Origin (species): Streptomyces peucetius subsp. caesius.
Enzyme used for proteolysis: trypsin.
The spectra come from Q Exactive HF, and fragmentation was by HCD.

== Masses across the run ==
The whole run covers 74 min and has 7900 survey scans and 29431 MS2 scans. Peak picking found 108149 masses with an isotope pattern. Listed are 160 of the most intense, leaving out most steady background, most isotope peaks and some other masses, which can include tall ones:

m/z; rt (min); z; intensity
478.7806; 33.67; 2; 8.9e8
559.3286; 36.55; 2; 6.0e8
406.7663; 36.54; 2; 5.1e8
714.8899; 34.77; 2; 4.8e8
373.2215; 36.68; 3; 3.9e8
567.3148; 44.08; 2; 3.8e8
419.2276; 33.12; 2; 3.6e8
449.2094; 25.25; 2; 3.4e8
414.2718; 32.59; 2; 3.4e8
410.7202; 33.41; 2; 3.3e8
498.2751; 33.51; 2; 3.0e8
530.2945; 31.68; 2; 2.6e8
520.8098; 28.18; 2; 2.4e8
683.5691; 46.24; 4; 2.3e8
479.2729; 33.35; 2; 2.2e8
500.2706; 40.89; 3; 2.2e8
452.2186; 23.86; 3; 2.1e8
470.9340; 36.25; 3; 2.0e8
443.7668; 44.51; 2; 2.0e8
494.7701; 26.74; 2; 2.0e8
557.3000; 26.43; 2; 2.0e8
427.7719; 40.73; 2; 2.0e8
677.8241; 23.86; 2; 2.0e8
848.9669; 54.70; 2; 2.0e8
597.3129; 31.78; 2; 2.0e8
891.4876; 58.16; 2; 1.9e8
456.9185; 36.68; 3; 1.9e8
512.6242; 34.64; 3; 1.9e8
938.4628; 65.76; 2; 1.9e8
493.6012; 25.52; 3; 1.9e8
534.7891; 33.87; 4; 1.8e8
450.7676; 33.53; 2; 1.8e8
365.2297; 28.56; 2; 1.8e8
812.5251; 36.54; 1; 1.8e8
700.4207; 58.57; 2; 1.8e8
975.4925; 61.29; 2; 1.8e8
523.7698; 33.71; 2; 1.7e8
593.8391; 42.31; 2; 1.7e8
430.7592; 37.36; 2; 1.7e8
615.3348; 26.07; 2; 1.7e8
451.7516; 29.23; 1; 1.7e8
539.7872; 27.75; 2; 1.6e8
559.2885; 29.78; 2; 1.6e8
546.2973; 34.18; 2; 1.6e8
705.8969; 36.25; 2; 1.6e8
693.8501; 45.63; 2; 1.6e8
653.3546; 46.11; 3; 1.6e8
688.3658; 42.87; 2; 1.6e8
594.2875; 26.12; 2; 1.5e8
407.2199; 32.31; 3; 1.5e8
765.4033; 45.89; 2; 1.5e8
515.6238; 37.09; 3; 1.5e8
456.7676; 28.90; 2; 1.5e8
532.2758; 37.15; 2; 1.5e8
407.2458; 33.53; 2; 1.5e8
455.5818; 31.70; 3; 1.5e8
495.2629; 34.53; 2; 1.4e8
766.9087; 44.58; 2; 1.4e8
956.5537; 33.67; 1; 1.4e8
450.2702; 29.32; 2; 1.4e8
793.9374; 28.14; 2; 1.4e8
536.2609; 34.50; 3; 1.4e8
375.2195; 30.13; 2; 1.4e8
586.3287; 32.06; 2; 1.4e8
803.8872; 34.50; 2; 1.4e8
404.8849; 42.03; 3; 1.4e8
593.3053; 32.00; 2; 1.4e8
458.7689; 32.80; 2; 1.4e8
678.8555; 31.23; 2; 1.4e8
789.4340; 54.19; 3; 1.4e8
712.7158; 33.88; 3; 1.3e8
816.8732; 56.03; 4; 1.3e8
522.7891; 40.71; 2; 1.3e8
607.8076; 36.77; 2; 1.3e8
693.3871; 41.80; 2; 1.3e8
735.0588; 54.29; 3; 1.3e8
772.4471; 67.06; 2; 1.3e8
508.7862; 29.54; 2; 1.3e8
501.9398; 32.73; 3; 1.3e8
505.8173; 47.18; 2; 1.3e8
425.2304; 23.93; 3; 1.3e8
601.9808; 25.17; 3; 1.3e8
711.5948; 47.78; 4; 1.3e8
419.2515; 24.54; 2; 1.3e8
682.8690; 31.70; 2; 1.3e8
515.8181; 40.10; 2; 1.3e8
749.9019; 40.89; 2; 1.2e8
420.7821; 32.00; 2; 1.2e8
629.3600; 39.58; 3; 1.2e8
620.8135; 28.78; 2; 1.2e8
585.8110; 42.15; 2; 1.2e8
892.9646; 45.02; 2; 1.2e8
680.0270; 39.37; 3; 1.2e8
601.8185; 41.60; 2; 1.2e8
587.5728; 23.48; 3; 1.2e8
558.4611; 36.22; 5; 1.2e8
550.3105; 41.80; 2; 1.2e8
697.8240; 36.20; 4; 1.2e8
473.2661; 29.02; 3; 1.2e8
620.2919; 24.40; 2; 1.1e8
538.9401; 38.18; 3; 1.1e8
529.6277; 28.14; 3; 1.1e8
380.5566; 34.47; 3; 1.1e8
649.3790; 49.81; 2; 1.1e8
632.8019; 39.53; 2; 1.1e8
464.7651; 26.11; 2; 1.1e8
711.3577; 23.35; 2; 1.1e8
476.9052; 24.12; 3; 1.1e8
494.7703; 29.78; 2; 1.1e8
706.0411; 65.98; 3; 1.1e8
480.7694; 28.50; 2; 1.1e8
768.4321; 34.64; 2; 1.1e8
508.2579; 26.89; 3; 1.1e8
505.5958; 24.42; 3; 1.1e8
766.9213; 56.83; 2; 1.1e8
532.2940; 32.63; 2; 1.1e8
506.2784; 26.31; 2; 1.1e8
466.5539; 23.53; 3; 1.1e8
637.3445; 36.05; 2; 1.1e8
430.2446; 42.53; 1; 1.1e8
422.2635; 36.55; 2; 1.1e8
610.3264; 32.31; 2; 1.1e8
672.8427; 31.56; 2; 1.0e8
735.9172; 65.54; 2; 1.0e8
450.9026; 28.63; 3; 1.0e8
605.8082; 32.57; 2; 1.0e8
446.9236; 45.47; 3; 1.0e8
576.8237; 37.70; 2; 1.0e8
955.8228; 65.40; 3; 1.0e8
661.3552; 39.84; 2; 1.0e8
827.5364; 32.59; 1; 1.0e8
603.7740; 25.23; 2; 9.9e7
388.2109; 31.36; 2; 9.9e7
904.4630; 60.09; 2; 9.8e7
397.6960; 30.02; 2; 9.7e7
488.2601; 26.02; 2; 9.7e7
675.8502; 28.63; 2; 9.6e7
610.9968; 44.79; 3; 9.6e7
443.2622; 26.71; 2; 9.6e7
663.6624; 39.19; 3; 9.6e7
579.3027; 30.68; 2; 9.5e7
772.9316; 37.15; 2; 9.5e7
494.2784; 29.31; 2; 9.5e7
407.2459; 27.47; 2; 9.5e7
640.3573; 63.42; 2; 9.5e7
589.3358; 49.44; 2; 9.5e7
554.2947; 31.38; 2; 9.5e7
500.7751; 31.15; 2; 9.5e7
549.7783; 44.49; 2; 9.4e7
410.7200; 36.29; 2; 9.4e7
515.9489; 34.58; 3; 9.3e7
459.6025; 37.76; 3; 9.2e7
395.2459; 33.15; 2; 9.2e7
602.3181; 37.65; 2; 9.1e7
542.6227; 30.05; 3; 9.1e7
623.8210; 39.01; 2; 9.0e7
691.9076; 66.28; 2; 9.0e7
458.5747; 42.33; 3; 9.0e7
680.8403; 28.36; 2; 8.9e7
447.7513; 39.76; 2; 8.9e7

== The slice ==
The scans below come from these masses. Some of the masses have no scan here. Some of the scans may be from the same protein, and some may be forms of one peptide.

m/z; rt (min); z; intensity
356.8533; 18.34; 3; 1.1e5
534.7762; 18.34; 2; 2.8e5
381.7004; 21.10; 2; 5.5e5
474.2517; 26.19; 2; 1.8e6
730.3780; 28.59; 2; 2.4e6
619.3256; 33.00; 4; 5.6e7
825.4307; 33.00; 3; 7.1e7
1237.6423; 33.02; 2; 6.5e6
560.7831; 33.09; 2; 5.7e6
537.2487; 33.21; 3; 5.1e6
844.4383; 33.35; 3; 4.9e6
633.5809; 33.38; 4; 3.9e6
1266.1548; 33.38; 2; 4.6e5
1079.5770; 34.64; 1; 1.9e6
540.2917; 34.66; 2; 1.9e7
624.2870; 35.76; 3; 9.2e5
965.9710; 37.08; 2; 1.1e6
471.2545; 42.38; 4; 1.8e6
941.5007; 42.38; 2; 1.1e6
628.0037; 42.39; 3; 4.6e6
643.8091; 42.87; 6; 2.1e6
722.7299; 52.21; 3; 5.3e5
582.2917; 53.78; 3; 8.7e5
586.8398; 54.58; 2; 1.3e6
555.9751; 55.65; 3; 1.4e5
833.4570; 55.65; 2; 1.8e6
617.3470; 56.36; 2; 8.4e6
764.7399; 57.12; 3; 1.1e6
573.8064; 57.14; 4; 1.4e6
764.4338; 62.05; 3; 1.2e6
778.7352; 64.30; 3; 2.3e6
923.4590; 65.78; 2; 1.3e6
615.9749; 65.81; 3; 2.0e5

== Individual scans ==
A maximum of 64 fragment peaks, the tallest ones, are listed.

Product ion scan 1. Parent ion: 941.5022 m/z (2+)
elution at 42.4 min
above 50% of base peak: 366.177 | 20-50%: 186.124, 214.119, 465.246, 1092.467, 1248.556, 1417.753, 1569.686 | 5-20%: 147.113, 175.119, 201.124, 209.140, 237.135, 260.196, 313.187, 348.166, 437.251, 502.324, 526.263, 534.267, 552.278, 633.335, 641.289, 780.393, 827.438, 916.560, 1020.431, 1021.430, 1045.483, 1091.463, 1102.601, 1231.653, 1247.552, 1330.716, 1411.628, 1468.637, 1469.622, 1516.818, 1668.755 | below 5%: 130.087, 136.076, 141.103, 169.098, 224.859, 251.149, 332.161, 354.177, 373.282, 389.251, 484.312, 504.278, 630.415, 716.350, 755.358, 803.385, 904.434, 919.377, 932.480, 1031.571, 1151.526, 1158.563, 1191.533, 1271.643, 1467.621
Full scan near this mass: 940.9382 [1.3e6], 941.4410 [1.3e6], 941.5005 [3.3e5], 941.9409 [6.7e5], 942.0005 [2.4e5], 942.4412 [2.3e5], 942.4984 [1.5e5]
Suggested sequence: DLHVSVEADNATKEILK
Match probability: 99%
Not ruled out: none
Peak annotations:
130.087 → y1-NH3
147.113 → y1
201.124 → a2
209.140 → internal-HV-CO
237.135 → internal-HV
251.149 → internal-LH
260.196 → y2
348.166 → b3-H2O
366.177 → b3
373.282 → y3
437.251 → a4
465.246 → b4
484.312 → y4-H2O
502.324 → y4
534.267 → b5-H2O
552.278 → b5
630.415 → y5
633.335 → b6-H2O
755.358 → b14 2+
780.393 → b7
803.385 → b15-NH3 2+
827.438 → y15 2+
916.560 → y8
932.480 → parent-H2O 2+
1031.571 → y9
1102.601 → y10
1151.526 → b11
1231.653 → y11
1330.716 → y12
1417.753 → y13
1516.818 → y14
Likely co-fragmented peptide: NVVTGYGVATYDDYTSR (2+), giving y1 175.119, b2 214.119, b3 313.187, y4 526.263, y5 641.289, y7 919.377, y8 1020.431, y9 1091.463, y11 1247.552

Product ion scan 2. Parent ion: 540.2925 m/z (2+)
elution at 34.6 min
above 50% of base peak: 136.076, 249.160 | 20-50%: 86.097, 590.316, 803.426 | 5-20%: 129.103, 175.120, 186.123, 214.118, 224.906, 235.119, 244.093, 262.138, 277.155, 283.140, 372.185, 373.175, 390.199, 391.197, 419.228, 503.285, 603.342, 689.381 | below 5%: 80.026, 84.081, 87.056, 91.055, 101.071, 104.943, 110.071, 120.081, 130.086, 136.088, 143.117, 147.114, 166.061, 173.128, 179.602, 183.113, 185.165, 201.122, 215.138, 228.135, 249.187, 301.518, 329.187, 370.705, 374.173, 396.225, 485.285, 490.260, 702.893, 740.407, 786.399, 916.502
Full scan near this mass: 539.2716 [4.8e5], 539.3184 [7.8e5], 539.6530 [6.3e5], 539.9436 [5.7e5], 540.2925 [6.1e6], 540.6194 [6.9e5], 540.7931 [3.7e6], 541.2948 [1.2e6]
Suggested sequence: YLNVSIQDK
Match probability: 99%
Not ruled out: none
Peak annotations:
84.081 → imm(K-NH3)
86.097 → imm(L/I)
87.056 → imm(N)
101.071 → imm(Q)
129.103 → y1-H2O
130.086 → y1-NH3
136.076 → imm(Y)
147.114 → y1
173.128 → internal-SI-CO
183.113 → internal-SI-H2O
186.123 → internal-NV-CO
201.122 → internal-SI
214.118 → internal-NV
228.135 → internal-LN
244.093 → internal-QD
249.160 → a2
262.138 → y2
277.155 → b2
372.185 → y3-H2O
373.175 → y3-NH3
374.173 → b3-NH3
390.199 → y3
391.197 → b3
490.260 → b4
503.285 → y4
590.316 → y5
689.381 → y6
786.399 → y7-NH3
803.426 → y7
916.502 → y8

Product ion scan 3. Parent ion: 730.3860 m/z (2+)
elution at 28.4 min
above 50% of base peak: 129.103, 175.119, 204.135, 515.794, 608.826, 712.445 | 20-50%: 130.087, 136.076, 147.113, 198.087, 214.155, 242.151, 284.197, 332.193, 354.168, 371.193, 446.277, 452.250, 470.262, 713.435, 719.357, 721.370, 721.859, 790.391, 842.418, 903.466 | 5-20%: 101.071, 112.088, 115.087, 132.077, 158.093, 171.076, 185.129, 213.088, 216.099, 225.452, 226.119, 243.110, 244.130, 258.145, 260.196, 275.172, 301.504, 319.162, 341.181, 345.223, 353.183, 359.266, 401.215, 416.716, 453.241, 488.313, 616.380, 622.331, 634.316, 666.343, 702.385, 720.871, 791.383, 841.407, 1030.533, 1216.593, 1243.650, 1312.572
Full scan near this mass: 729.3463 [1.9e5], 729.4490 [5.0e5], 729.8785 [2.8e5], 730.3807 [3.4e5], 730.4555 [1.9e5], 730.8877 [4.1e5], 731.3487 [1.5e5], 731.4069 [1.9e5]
Suggested sequence: QSPDKLAGETLDGK as its M+1 isotope
Match probability: 90%
Not ruled out: none
Peak annotations:
101.071 → a1
129.103 → y1-H2O
130.087 → y1-NH3
147.113 → y1
198.087 → b2-H2O
204.135 → y2
216.099 → b2
242.151 → internal-LAG
319.162 → y3
341.181 → internal-PDK
371.193 → internal-LAGE
452.250 → y9 2+
622.331 → y12 2+
719.357 → y7
720.871 → parent-H2O 2+
721.370 → parent-NH3 2+
790.391 → y8
1243.650 → y12

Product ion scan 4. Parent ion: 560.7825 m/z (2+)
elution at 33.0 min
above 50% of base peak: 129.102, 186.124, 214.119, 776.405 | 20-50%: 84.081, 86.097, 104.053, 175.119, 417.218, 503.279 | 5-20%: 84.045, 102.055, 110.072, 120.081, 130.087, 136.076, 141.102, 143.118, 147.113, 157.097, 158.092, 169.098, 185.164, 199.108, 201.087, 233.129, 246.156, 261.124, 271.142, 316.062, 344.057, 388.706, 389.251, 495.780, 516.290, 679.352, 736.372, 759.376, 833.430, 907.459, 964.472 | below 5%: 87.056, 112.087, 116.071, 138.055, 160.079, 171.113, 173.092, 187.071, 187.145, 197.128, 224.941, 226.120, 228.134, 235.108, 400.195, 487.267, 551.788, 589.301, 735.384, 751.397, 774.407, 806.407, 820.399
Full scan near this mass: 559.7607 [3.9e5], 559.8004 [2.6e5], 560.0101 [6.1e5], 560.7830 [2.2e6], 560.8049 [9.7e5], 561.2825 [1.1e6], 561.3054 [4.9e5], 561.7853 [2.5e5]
Suggested sequence: unknown

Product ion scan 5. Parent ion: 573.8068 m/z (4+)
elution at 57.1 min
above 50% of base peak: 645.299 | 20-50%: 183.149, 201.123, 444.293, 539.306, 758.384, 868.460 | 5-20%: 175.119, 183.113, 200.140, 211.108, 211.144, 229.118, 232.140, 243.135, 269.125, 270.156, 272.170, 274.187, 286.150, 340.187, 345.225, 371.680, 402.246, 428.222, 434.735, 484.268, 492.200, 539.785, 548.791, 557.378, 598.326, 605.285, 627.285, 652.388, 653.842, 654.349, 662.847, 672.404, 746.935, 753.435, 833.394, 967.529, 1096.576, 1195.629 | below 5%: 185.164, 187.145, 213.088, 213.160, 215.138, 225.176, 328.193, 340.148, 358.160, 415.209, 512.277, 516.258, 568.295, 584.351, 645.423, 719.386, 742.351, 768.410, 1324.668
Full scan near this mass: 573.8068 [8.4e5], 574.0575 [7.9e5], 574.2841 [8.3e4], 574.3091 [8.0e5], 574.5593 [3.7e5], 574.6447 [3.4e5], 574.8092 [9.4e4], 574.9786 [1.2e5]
Suggested sequence: ERFPDIPIEVEVDTLHQVR
Match probability: 99%
Not ruled out: none
Peak annotations:
175.119 → y1
183.149 → internal-IP-CO
187.145 → internal-TL-CO
201.123 → internal-DI-CO
211.144 → internal-IP
213.088 → internal-PD
215.138 → internal-TL
229.118 → internal-DI
243.135 → internal-IE
269.125 → b2-NH3
270.156 → y4 2+
274.187 → y2
286.150 → b2
340.148 → internal-EVE-H2O
340.187 → internal-PIE
358.160 → internal-EVE
402.246 → y3
415.209 → b3-H2O
428.222 → b7 2+
434.735 → y7 2+
484.268 → y8 2+
512.277 → y13 3+
516.258 → internal-RFPD
539.306 → y4
539.785 → y9-H2O 2+
548.791 → y9 2+
568.295 → internal-PIEVE
598.326 → y10 2+
627.285 → b5-H2O
645.299 → b5
652.388 → y5
653.842 → y11-H2O 2+
654.349 → y11-H2O 2+ isotope
662.847 → y11 2+
719.386 → y12 2+
753.435 → y6
758.384 → b6
868.460 → y7
967.529 → y8
1096.576 → y9
1195.629 → y10

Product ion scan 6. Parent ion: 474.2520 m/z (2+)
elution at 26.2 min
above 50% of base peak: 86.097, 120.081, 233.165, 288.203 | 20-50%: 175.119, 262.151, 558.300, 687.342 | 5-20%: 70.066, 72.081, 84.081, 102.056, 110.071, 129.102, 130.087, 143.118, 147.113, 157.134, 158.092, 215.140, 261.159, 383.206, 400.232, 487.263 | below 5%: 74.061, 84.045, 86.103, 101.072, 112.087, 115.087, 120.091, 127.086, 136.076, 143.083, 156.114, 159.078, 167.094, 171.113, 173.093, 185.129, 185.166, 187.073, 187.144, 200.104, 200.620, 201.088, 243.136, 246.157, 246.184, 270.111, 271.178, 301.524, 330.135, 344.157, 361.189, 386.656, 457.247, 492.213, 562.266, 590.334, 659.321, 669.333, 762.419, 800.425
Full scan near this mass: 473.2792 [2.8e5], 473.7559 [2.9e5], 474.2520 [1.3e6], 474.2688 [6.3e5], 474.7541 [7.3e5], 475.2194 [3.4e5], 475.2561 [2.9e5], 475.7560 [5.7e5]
Suggested sequence: FLEASPQR
Match probability: 99%
Not ruled out: none
Source protein: Polyphosphate kinase (ppk, A0ABY6I7N9)
Peak annotations:
70.066 → imm(P)
84.045 → imm(E-H2O)
86.097 → imm(L/I)
101.072 → imm(Q)
102.056 → imm(E)
112.087 → imm(R-NH3)
120.081 → imm(F)
158.092 → y1-NH3
159.078 → internal-AS
173.093 → internal-EA-CO
175.119 → y1
201.088 → internal-EA
215.140 → internal-LE-CO
233.165 → a2
243.136 → internal-LE
261.159 → b2
383.206 → y3-NH3
400.232 → y3
487.263 → y4
558.300 → y5
669.333 → y6-H2O
687.342 → y6
800.425 → y7

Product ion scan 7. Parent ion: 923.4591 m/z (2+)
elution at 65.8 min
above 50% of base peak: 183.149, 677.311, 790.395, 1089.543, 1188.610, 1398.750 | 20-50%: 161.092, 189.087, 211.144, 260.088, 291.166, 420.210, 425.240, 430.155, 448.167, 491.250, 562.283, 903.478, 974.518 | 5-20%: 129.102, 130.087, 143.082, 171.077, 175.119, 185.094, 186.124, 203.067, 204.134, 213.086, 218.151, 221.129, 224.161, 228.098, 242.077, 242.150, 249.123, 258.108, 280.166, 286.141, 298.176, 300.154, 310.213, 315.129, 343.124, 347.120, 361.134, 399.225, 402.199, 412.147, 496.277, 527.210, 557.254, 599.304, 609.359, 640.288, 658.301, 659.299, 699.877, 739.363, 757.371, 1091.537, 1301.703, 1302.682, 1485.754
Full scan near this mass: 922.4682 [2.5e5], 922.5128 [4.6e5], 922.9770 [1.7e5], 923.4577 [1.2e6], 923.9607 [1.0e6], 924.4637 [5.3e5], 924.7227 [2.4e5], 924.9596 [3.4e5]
Suggested sequence: TSGDSPIVDALIDAAESGK
Match probability: 99%
Not ruled out: none
Source protein: Polyphosphate kinase (ppk, A0ABY6I7N9)
Peak annotations:
129.102 → y1-H2O
130.087 → y1-NH3
143.082 → internal-AA
161.092 → a2
171.077 → b2-H2O
183.149 → internal-PI-CO
185.094 → internal-SP
186.124 → y2-H2O
189.087 → b2
203.067 → internal-DS
204.134 → y2
211.144 → internal-PI
228.098 → b3-H2O
242.077 → internal-SGD-H2O
258.108 → internal-DAA
260.088 → internal-SGD
280.166 → internal-SPI-H2O
286.141 → internal-VDA
291.166 → y3
298.176 → internal-SPI
300.154 → internal-DAL
310.213 → internal-PIV
343.124 → b4-H2O
347.120 → internal-SGDS
361.134 → b4
399.225 → internal-IVDA
402.199 → y4-H2O
420.210 → y4
425.240 → internal-PIVD
430.155 → b5-H2O
448.167 → b5
491.250 → y5
496.277 → internal-PIVDA
527.210 → b6-H2O
562.283 → y6
609.359 → internal-PIVDAL
640.288 → b7-H2O
658.301 → b7
659.299 → y7-H2O
677.311 → y7
699.877 → y14 2+
739.363 → b8-H2O
757.371 → b8
790.395 → y8
903.478 → y9
974.518 → y10
1089.543 → y11
1188.610 → y12
1301.703 → y13
1398.750 → y14

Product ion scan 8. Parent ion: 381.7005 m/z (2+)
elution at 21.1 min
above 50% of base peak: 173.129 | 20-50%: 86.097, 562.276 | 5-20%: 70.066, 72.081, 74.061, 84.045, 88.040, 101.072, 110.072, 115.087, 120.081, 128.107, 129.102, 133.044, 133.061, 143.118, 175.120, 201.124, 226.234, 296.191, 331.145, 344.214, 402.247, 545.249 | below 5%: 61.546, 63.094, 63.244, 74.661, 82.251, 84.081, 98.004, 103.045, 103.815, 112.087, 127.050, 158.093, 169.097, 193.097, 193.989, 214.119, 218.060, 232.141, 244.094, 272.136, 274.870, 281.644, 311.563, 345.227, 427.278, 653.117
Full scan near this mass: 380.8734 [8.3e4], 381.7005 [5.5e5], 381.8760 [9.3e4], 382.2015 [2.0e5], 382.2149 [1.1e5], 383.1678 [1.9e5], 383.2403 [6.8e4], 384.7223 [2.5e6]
Suggested sequence: TVC(cam)GIGR
Match probability: 98%
Not ruled out: none
Source protein: TIGR03842 family LLM class F420-dependent oxidoreductase (OGH68_30790, A0ABY6IHN0)
Peak annotations:
72.081 → imm(V)
74.061 → a1
86.097 → imm(L/I)
112.087 → imm(R-NH3)
133.044 → imm(C(cam))
158.093 → y1-NH3
173.129 → a2
175.120 → y1
201.124 → b2
218.060 → internal-C(cam)G
232.141 → y2
281.644 → y5 2+
331.145 → internal-C(cam)GI
345.227 → y3
402.247 → y4
545.249 → y5-NH3
562.276 → y5

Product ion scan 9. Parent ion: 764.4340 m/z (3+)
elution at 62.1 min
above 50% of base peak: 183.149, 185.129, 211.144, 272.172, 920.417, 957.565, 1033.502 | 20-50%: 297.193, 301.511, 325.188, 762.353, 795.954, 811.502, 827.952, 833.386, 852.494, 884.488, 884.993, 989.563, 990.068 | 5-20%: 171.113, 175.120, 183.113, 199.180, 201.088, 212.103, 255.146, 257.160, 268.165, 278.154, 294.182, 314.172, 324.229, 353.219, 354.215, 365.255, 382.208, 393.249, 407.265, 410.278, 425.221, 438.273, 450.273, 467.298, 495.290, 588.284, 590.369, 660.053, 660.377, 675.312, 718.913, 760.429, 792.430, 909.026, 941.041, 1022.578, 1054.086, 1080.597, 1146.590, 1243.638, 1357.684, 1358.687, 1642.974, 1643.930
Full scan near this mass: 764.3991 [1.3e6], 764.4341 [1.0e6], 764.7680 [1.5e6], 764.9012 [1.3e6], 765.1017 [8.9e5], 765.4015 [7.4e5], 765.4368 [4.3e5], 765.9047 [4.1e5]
Suggested sequence: LAEPLLAM(ox)SIRPGDALLLEPR
Match probability: 99%
Not ruled out: none
Peak annotations:
175.120 → y1
185.129 → b2
255.146 → y2-NH3
272.172 → y2
314.172 → b3
324.229 → internal-PLL
718.913 → y13 2+
760.429 → y14-CH4SO 2+
792.430 → y14 2+
795.954 → y15-CH4SO 2+
811.502 → y7
827.952 → y15 2+
852.494 → y16-CH4SO 2+
884.488 → y16 2+
884.993 → y16 2+ isotope
941.041 → y17 2+
957.565 → y18-CH4SO 2+
989.563 → y18 2+
990.068 → y18 2+ isotope
1054.086 → y19 2+
1080.597 → y10
Likely co-fragmented peptide: GIGGPILSASSYFMK (2+), giving b2 171.113, y2 278.154, b5 382.208, y3 425.221, b6 495.290, y4 588.284, y6 762.353, y7 833.386, y8 920.417, y9 1033.502, y10 1146.590, y11 1243.638, y13 1357.684

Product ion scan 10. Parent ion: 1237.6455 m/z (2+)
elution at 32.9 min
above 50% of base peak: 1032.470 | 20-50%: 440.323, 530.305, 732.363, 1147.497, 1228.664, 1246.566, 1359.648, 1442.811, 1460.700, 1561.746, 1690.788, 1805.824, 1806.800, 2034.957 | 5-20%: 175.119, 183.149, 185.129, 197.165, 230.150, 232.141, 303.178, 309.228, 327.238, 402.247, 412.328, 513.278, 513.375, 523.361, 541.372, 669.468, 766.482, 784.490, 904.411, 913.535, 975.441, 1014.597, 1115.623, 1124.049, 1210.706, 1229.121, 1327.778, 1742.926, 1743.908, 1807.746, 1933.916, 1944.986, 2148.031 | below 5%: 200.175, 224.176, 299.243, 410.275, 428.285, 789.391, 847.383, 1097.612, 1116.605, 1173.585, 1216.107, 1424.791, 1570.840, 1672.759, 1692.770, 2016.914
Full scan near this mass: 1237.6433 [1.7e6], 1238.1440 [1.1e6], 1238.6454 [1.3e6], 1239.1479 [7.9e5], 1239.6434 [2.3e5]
Suggested sequence: KVVITKDETTIVDGAGDSDQVAGR
Match probability: 99%
Not ruled out: none
Peak annotations:
175.119 → y1
200.175 → a2
230.150 → internal-TK
232.141 → y2
299.243 → a3
303.178 → y3
309.228 → b3-H2O
327.238 → b3
402.247 → y4
412.328 → a4
440.323 → b4
513.278 → y5-NH3
513.375 → a5
523.361 → b5-H2O
530.305 → y5
541.372 → b5
669.468 → b6
732.363 → y7
766.482 → b7-H2O
784.490 → b7
847.383 → y8
904.411 → y9
913.535 → b8
975.441 → y10
1032.470 → y11
1097.612 → b10-H2O
1115.623 → b10
1124.049 → y22 2+
1147.497 → y12
1173.585 → y23 2+
1210.706 → b11-H2O
1229.121 → parent-NH3 2+
1246.566 → y13
1327.778 → b12
1359.648 → y14
1424.791 → b13-H2O
1442.811 → b13
1460.700 → y15
1561.746 → y16
1672.759 → y17-H2O
1690.788 → y17
1742.926 → b17
1805.824 → y18
1933.916 → y19
1944.986 → b19
2034.957 → y20
2148.031 → y21

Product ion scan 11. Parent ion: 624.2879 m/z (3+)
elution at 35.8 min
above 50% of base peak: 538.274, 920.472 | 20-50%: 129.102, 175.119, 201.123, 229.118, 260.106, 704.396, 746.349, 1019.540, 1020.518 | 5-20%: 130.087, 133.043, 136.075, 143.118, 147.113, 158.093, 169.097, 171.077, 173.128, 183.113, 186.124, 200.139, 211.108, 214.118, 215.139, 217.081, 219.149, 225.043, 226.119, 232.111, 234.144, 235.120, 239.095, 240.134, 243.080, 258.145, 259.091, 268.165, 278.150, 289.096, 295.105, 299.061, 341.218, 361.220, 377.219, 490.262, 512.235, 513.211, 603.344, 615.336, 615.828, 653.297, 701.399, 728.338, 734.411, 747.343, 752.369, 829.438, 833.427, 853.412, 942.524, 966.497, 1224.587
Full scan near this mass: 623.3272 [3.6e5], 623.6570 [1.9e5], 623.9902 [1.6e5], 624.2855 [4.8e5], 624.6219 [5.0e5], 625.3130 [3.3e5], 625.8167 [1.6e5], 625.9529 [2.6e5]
Suggested sequence: VC(cam)VC(cam)GAEELTVDPHER
Match probability: 99%
Not ruled out: none
Peak annotations:
133.043 → imm(C(cam))
158.093 → y1-NH3
175.119 → y1
232.111 → a2
260.106 → b2
289.096 → internal-C(cam)GA
538.274 → y4
653.297 → y5
752.369 → y6
853.412 → y7
966.497 → y8
1224.587 → y10
Likely co-fragmented peptide: EVVSETIESVR (2+), giving b2 229.118, y3 361.220, y4 490.262, y5 603.344, y6 704.396, y8 920.472, y9 1019.540

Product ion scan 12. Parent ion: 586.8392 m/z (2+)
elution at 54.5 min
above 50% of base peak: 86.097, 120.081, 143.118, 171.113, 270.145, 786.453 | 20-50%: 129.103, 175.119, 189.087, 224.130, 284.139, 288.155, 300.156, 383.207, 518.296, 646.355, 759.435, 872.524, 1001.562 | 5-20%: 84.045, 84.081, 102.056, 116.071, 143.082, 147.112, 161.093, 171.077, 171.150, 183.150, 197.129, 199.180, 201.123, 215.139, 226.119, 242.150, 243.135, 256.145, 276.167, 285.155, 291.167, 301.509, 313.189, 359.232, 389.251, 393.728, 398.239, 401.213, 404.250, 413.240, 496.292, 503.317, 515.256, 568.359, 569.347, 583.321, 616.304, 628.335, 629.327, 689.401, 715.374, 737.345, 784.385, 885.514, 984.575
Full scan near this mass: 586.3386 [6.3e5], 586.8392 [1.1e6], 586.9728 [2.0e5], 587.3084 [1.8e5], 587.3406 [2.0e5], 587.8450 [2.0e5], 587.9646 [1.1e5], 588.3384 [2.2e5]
Suggested sequence: TSVVPWVLSGK
Match probability: 99%
Not ruled out: none
Peak annotations:
84.081 → imm(K-NH3)
86.097 → imm(L/I)
129.103 → y1-H2O
147.112 → y1
161.093 → a2
171.077 → b2-H2O
189.087 → b2
270.145 → b3-H2O
288.155 → b3
291.167 → y3
383.207 → internal-VPW
393.728 → y7 2+
404.250 → y4
496.292 → internal-PWVL
503.317 → y5
583.321 → internal-PWVLS
689.401 → y6
786.453 → y7
885.514 → y8
984.575 → y9

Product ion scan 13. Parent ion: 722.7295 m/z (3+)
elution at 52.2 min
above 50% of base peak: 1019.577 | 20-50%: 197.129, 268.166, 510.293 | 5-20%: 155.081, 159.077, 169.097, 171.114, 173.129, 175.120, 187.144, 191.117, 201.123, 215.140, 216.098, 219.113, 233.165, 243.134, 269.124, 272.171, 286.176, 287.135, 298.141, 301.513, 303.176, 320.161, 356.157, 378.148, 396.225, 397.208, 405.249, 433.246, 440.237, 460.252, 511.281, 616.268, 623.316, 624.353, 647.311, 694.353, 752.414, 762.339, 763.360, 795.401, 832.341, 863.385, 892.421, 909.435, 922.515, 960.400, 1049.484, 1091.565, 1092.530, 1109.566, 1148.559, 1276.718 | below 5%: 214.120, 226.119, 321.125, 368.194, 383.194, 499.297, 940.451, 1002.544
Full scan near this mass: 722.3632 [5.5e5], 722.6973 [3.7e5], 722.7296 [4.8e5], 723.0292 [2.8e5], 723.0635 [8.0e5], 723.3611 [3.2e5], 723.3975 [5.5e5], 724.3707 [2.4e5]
Suggested sequence: ITAFLESQGTVPGIQLAHAGR
Match probability: 99%
Not ruled out: none
Peak annotations:
155.081 → internal-PG
171.114 → internal-GI
173.129 → internal-TV-CO
175.120 → y1
187.144 → a2
191.117 → internal-AF-CO
197.129 → b2-H2O
201.123 → internal-TV
215.140 → b2
216.098 → internal-SQ
219.113 → internal-AF
243.134 → internal-LE
268.166 → b3-H2O
269.124 → internal-QGT-H2O
286.176 → b3
287.135 → internal-QGT
303.176 → y3
320.161 → internal-TAF
368.194 → y7-NH3 2+
396.225 → internal-PGIQ
405.249 → a4
433.246 → b4
440.237 → y4
510.293 → y10 2+
511.281 → y5
624.353 → y6
752.414 → y7
922.515 → y9
1002.544 → y10-NH3
1019.577 → y10
1276.718 → y13
Likely co-fragmented peptide: TGTPAEVATEVSLNTAYGVER (3+), giving b2 159.077, y4 460.252, y5 623.316, y6 694.353, y7 795.401, y10 1109.566

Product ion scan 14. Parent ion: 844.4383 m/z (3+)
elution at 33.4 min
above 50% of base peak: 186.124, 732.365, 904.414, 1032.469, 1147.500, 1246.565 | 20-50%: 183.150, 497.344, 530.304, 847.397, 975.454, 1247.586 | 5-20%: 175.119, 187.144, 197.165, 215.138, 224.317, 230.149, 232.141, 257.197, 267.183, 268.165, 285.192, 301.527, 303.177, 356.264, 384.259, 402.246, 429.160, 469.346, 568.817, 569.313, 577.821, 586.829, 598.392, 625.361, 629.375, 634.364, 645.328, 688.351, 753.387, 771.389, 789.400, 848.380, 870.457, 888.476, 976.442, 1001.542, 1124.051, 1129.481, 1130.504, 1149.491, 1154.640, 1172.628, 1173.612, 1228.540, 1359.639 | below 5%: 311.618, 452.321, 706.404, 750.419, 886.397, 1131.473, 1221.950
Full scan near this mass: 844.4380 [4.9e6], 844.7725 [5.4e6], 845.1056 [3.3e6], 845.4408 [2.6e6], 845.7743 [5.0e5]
Compared with scan 10, this peptide measures about 57.02 Da heavier. The peaks in common include scan 10's y8, y9, y10, y11, y12, y13, y14 and y22 2+. Shifted by that mass: that scan's b3 to 384.259, b4 to 497.344, b5 to 598.392.
Suggested sequence: (cam)-KVVITKDETTIVDGAGDSDQVAGR
Match probability: 85%
Not ruled out: K(cam)VVITKDETTIVDGAGDSDQVAGR 5%
Peak annotations under the best match:
175.119 → y1
186.124 → b1
187.144 → internal-IT-CO
215.138 → internal-IT
230.149 → internal-TK
232.141 → y2
257.197 → a2
267.183 → b2-H2O
268.165 → b2-NH3
285.192 → b2
303.177 → y3
356.264 → a3
384.259 → b3
402.246 → y4
469.346 → a4
497.344 → b4
530.304 → y5
577.821 → b10-H2O 2+
586.829 → b10 2+
598.392 → b5
634.364 → b11-H2O 2+
645.328 → y6
732.365 → y7
750.419 → b13 2+
847.397 → y8
886.397 → y9-H2O
904.414 → y9
975.454 → y10
1032.469 → y11
1124.051 → y22 2+
1129.481 → y12-H2O
1147.500 → y12
1154.640 → b10-H2O
1246.565 → y13
1359.639 → y14

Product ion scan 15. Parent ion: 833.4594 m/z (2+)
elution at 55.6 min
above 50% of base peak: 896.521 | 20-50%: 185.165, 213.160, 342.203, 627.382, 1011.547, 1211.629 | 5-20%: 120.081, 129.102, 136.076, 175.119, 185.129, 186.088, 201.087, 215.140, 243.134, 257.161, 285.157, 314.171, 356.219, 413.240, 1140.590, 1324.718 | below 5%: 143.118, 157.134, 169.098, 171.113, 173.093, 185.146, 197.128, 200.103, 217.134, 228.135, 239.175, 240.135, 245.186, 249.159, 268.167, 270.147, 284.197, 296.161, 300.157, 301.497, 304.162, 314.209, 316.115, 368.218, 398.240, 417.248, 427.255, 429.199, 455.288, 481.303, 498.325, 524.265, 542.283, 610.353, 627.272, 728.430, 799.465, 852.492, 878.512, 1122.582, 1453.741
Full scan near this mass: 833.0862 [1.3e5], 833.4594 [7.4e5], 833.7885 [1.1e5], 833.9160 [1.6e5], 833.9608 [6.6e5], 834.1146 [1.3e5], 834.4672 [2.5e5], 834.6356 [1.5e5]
Suggested sequence: VLELAEDPATPLLER
Match probability: 99%
Not ruled out: none
Source protein: Polyphosphate kinase (ppk, A0ABY6I7N9)
Peak annotations:
157.134 → internal-LA-CO
169.098 → internal-PA
173.093 → internal-AT
175.119 → y1
185.129 → internal-LA
185.165 → a2
201.087 → internal-AE
213.160 → b2
215.140 → internal-LE-CO
243.134 → internal-LE
270.147 → internal-PAT
296.161 → internal-ELA-H2O
304.162 → y2
314.171 → internal-ELA
314.209 → a3
316.115 → internal-AED
342.203 → b3
356.219 → internal-LEL
417.248 → y3
427.255 → internal-LELA
429.199 → internal-LAED
455.288 → b4
610.353 → y5-NH3
627.382 → y5
728.430 → y6
799.465 → y7
878.512 → y8-H2O
896.521 → y8
1011.547 → y9
1122.582 → y10-H2O
1140.590 → y10
1211.629 → y11
1324.718 → y12

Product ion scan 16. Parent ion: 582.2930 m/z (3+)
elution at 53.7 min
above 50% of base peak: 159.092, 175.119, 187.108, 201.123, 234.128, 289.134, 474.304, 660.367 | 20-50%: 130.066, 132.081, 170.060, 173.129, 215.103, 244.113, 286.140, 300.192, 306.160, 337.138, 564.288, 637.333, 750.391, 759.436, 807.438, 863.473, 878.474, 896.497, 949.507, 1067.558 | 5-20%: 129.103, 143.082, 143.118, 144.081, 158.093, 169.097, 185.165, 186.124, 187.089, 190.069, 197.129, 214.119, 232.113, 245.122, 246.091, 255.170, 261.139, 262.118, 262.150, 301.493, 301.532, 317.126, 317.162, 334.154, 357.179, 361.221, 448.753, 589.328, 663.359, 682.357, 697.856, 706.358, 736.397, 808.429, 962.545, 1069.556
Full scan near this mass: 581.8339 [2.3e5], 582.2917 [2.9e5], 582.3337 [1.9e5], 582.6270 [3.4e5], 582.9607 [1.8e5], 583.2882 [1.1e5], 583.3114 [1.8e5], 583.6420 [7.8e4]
Suggested sequence: WFGGMVGNHVADLVSR
Match probability: 99%
Not ruled out: none
Source protein: TIGR03842 family LLM class F420-dependent oxidoreductase (OGH68_30790, A0ABY6IHN0)
Peak annotations:
158.093 → y1-NH3
159.092 → imm(W)
175.119 → y1
245.122 → y2-NH3
246.091 → internal-GGM
262.118 → internal-FGG
262.150 → y2
286.140 → internal-VAD
306.160 → a2
334.154 → b2
361.221 → y3
448.753 → y8 2+
474.304 → y4
589.328 → y5
660.367 → y6
697.856 → y14-NH3 2+
706.358 → y14 2+
759.436 → y7
878.474 → y8-H2O
896.497 → y8
1067.558 → y10
Likely co-fragmented peptide: SLVLSVFQNR (2+), giving b2 201.123, b3 300.192, y4 564.288, y5 663.359, y6 750.391, y7 863.473, y8 962.545

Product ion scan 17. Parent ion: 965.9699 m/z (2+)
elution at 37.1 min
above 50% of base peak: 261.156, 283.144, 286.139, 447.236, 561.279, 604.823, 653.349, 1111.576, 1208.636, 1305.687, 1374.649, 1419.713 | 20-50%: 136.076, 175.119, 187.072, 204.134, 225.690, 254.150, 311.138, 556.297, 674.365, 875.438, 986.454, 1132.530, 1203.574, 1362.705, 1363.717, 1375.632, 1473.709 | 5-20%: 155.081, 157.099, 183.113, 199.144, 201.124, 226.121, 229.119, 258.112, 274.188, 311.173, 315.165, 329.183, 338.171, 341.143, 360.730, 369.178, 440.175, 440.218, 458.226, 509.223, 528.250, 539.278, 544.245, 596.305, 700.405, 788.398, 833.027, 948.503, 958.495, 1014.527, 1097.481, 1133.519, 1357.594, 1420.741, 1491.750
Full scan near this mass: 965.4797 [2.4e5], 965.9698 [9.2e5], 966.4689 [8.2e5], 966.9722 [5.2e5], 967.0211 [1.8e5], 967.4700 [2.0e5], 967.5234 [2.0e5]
Suggested sequence: no peptide assigned

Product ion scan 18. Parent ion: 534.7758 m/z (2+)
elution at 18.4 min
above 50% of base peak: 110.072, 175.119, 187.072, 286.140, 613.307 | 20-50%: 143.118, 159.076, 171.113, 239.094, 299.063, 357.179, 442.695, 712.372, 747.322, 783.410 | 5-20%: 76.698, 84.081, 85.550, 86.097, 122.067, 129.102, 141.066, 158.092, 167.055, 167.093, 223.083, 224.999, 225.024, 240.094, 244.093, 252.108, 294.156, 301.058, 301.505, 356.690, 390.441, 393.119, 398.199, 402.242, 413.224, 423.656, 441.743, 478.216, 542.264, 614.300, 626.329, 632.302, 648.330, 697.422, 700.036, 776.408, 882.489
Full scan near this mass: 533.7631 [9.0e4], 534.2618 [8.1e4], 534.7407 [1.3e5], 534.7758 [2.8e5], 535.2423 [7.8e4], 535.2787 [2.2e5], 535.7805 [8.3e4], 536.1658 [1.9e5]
Suggested sequence: GEVAVAEHTR
Match probability: 99%
Not ruled out: none
Peak annotations:
110.072 → imm(H)
143.118 → internal-VA-CO
158.092 → y1-NH3
159.076 → a2
171.113 → internal-VA
175.119 → y1
187.072 → b2
286.140 → b3
356.690 → y6 2+
357.179 → b4
413.224 → y3
441.743 → y8 2+
542.264 → y4
613.307 → y5
712.372 → y6
783.410 → y7

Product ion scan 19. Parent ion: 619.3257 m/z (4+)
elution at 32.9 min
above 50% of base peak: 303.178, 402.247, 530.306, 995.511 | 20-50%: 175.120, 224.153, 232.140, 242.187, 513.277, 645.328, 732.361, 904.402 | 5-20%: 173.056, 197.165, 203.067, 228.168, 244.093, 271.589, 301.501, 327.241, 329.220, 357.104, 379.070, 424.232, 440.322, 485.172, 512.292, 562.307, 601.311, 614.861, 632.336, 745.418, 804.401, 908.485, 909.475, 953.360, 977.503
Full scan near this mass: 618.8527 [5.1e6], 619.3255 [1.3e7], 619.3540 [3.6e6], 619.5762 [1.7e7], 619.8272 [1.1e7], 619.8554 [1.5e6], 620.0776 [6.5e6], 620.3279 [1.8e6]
Same neutral mass as scan 10, at another charge and at about the same time. Shared peaks include scan 10's b4, y1, y2, y3, y4, y5, y7 and y9.
Suggested sequence: KVVITKDETTIVDGAGDSDQVAGR
Match probability: 99%
Not ruled out: none
Peak annotations:
173.056 → internal-DG
175.120 → y1
203.067 → internal-DS
228.168 → b2
232.140 → y2
244.093 → internal-DQ
303.178 → y3
327.241 → b3
402.247 → y4
440.322 → b4
513.277 → y5-NH3
530.306 → y5
614.861 → b11 2+
645.328 → y6
732.361 → y7
904.402 → y9
Likely co-fragmented peptide: LKSYLESQLR (2+), giving b2 242.187, b3 329.220, y5 632.336, y6 745.418, y7 908.485, y8 995.511

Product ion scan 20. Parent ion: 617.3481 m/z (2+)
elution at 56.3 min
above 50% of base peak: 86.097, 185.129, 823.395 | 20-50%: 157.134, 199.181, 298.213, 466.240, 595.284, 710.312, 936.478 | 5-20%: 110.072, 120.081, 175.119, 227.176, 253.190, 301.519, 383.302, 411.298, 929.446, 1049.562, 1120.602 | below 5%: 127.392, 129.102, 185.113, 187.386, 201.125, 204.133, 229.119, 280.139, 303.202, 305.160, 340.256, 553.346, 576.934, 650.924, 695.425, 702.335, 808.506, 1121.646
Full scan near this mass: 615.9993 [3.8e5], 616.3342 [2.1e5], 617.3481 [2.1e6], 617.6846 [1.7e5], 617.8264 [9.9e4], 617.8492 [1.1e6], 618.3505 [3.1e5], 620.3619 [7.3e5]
Suggested sequence: IALLLDEGSFR
Match probability: 99%
Not ruled out: none
Peak annotations:
86.097 → imm(L/I)
120.081 → imm(F)
157.134 → a2
175.119 → y1
185.129 → b2
199.181 → internal-LL-CO
201.125 → internal-LD-CO
227.176 → internal-LL
229.119 → internal-LD
298.213 → b3
305.160 → y2-NH3
383.302 → a4
411.298 → b4
466.240 → y4
595.284 → y5
710.312 → y6
823.395 → y7
936.478 → y8
1049.562 → y9
1120.602 → y10

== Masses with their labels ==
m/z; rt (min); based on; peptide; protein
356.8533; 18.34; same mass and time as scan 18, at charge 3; GEVAVAEHTR; -
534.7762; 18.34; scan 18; GEVAVAEHTR; -
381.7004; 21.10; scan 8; TVC(cam)GIGR; TIGR03842 family LLM class F420-dependent oxidoreductase (A0ABY6IHN0)
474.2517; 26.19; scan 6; FLEASPQR; ppk
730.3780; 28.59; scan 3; QSPDKLAGETLDGK as its M+1 isotope; -
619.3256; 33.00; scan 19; KVVITKDETTIVDGAGDSDQVAGR; -
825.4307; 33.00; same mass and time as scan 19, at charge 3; KVVITKDETTIVDGAGDSDQVAGR; -
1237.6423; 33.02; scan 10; KVVITKDETTIVDGAGDSDQVAGR; -
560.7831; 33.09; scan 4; no label; -
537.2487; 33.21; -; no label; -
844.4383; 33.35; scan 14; (cam)-KVVITKDETTIVDGAGDSDQVAGR (site uncertain); -
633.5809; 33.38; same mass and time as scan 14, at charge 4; (cam)-KVVITKDETTIVDGAGDSDQVAGR (site uncertain); -
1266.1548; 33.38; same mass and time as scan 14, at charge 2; (cam)-KVVITKDETTIVDGAGDSDQVAGR (site uncertain); -
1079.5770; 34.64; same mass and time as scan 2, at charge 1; YLNVSIQDK; -
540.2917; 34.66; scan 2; YLNVSIQDK; -
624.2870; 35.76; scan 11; VC(cam)VC(cam)GAEELTVDPHER; -
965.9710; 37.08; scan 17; no label; -
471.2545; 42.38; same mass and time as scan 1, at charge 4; DLHVSVEADNATKEILK; -
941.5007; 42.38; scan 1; DLHVSVEADNATKEILK; -
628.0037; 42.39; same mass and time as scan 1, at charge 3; DLHVSVEADNATKEILK; -
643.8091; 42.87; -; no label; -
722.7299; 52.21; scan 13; ITAFLESQGTVPGIQLAHAGR; -
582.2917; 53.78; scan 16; WFGGMVGNHVADLVSR; TIGR03842 family LLM class F420-dependent oxidoreductase (A0ABY6IHN0)
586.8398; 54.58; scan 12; TSVVPWVLSGK; -
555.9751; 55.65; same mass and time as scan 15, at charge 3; VLELAEDPATPLLER; ppk
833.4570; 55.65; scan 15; VLELAEDPATPLLER; ppk
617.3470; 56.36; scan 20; IALLLDEGSFR; -
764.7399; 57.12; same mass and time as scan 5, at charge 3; ERFPDIPIEVEVDTLHQVR; -
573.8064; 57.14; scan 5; ERFPDIPIEVEVDTLHQVR; -
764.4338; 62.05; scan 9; LAEPLLAM(ox)SIRPGDALLLEPR; -
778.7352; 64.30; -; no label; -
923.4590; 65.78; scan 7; TSGDSPIVDALIDAAESGK; ppk
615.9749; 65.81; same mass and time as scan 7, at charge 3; TSGDSPIVDALIDAAESGK; ppk

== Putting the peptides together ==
- Scans 6, 7 and 15: 3 peptides of Polyphosphate kinase (ppk, A0ABY6I7N9). These scans cover residues 77-91, 241-248 and 429-447 of its 743 residues.
- Scans 8 and 16: 2 peptides of TIGR03842 family LLM class F420-dependent oxidoreductase (OGH68_30790, A0ABY6IHN0). These scans cover residues 89-95 and 222-237 of its 333 residues.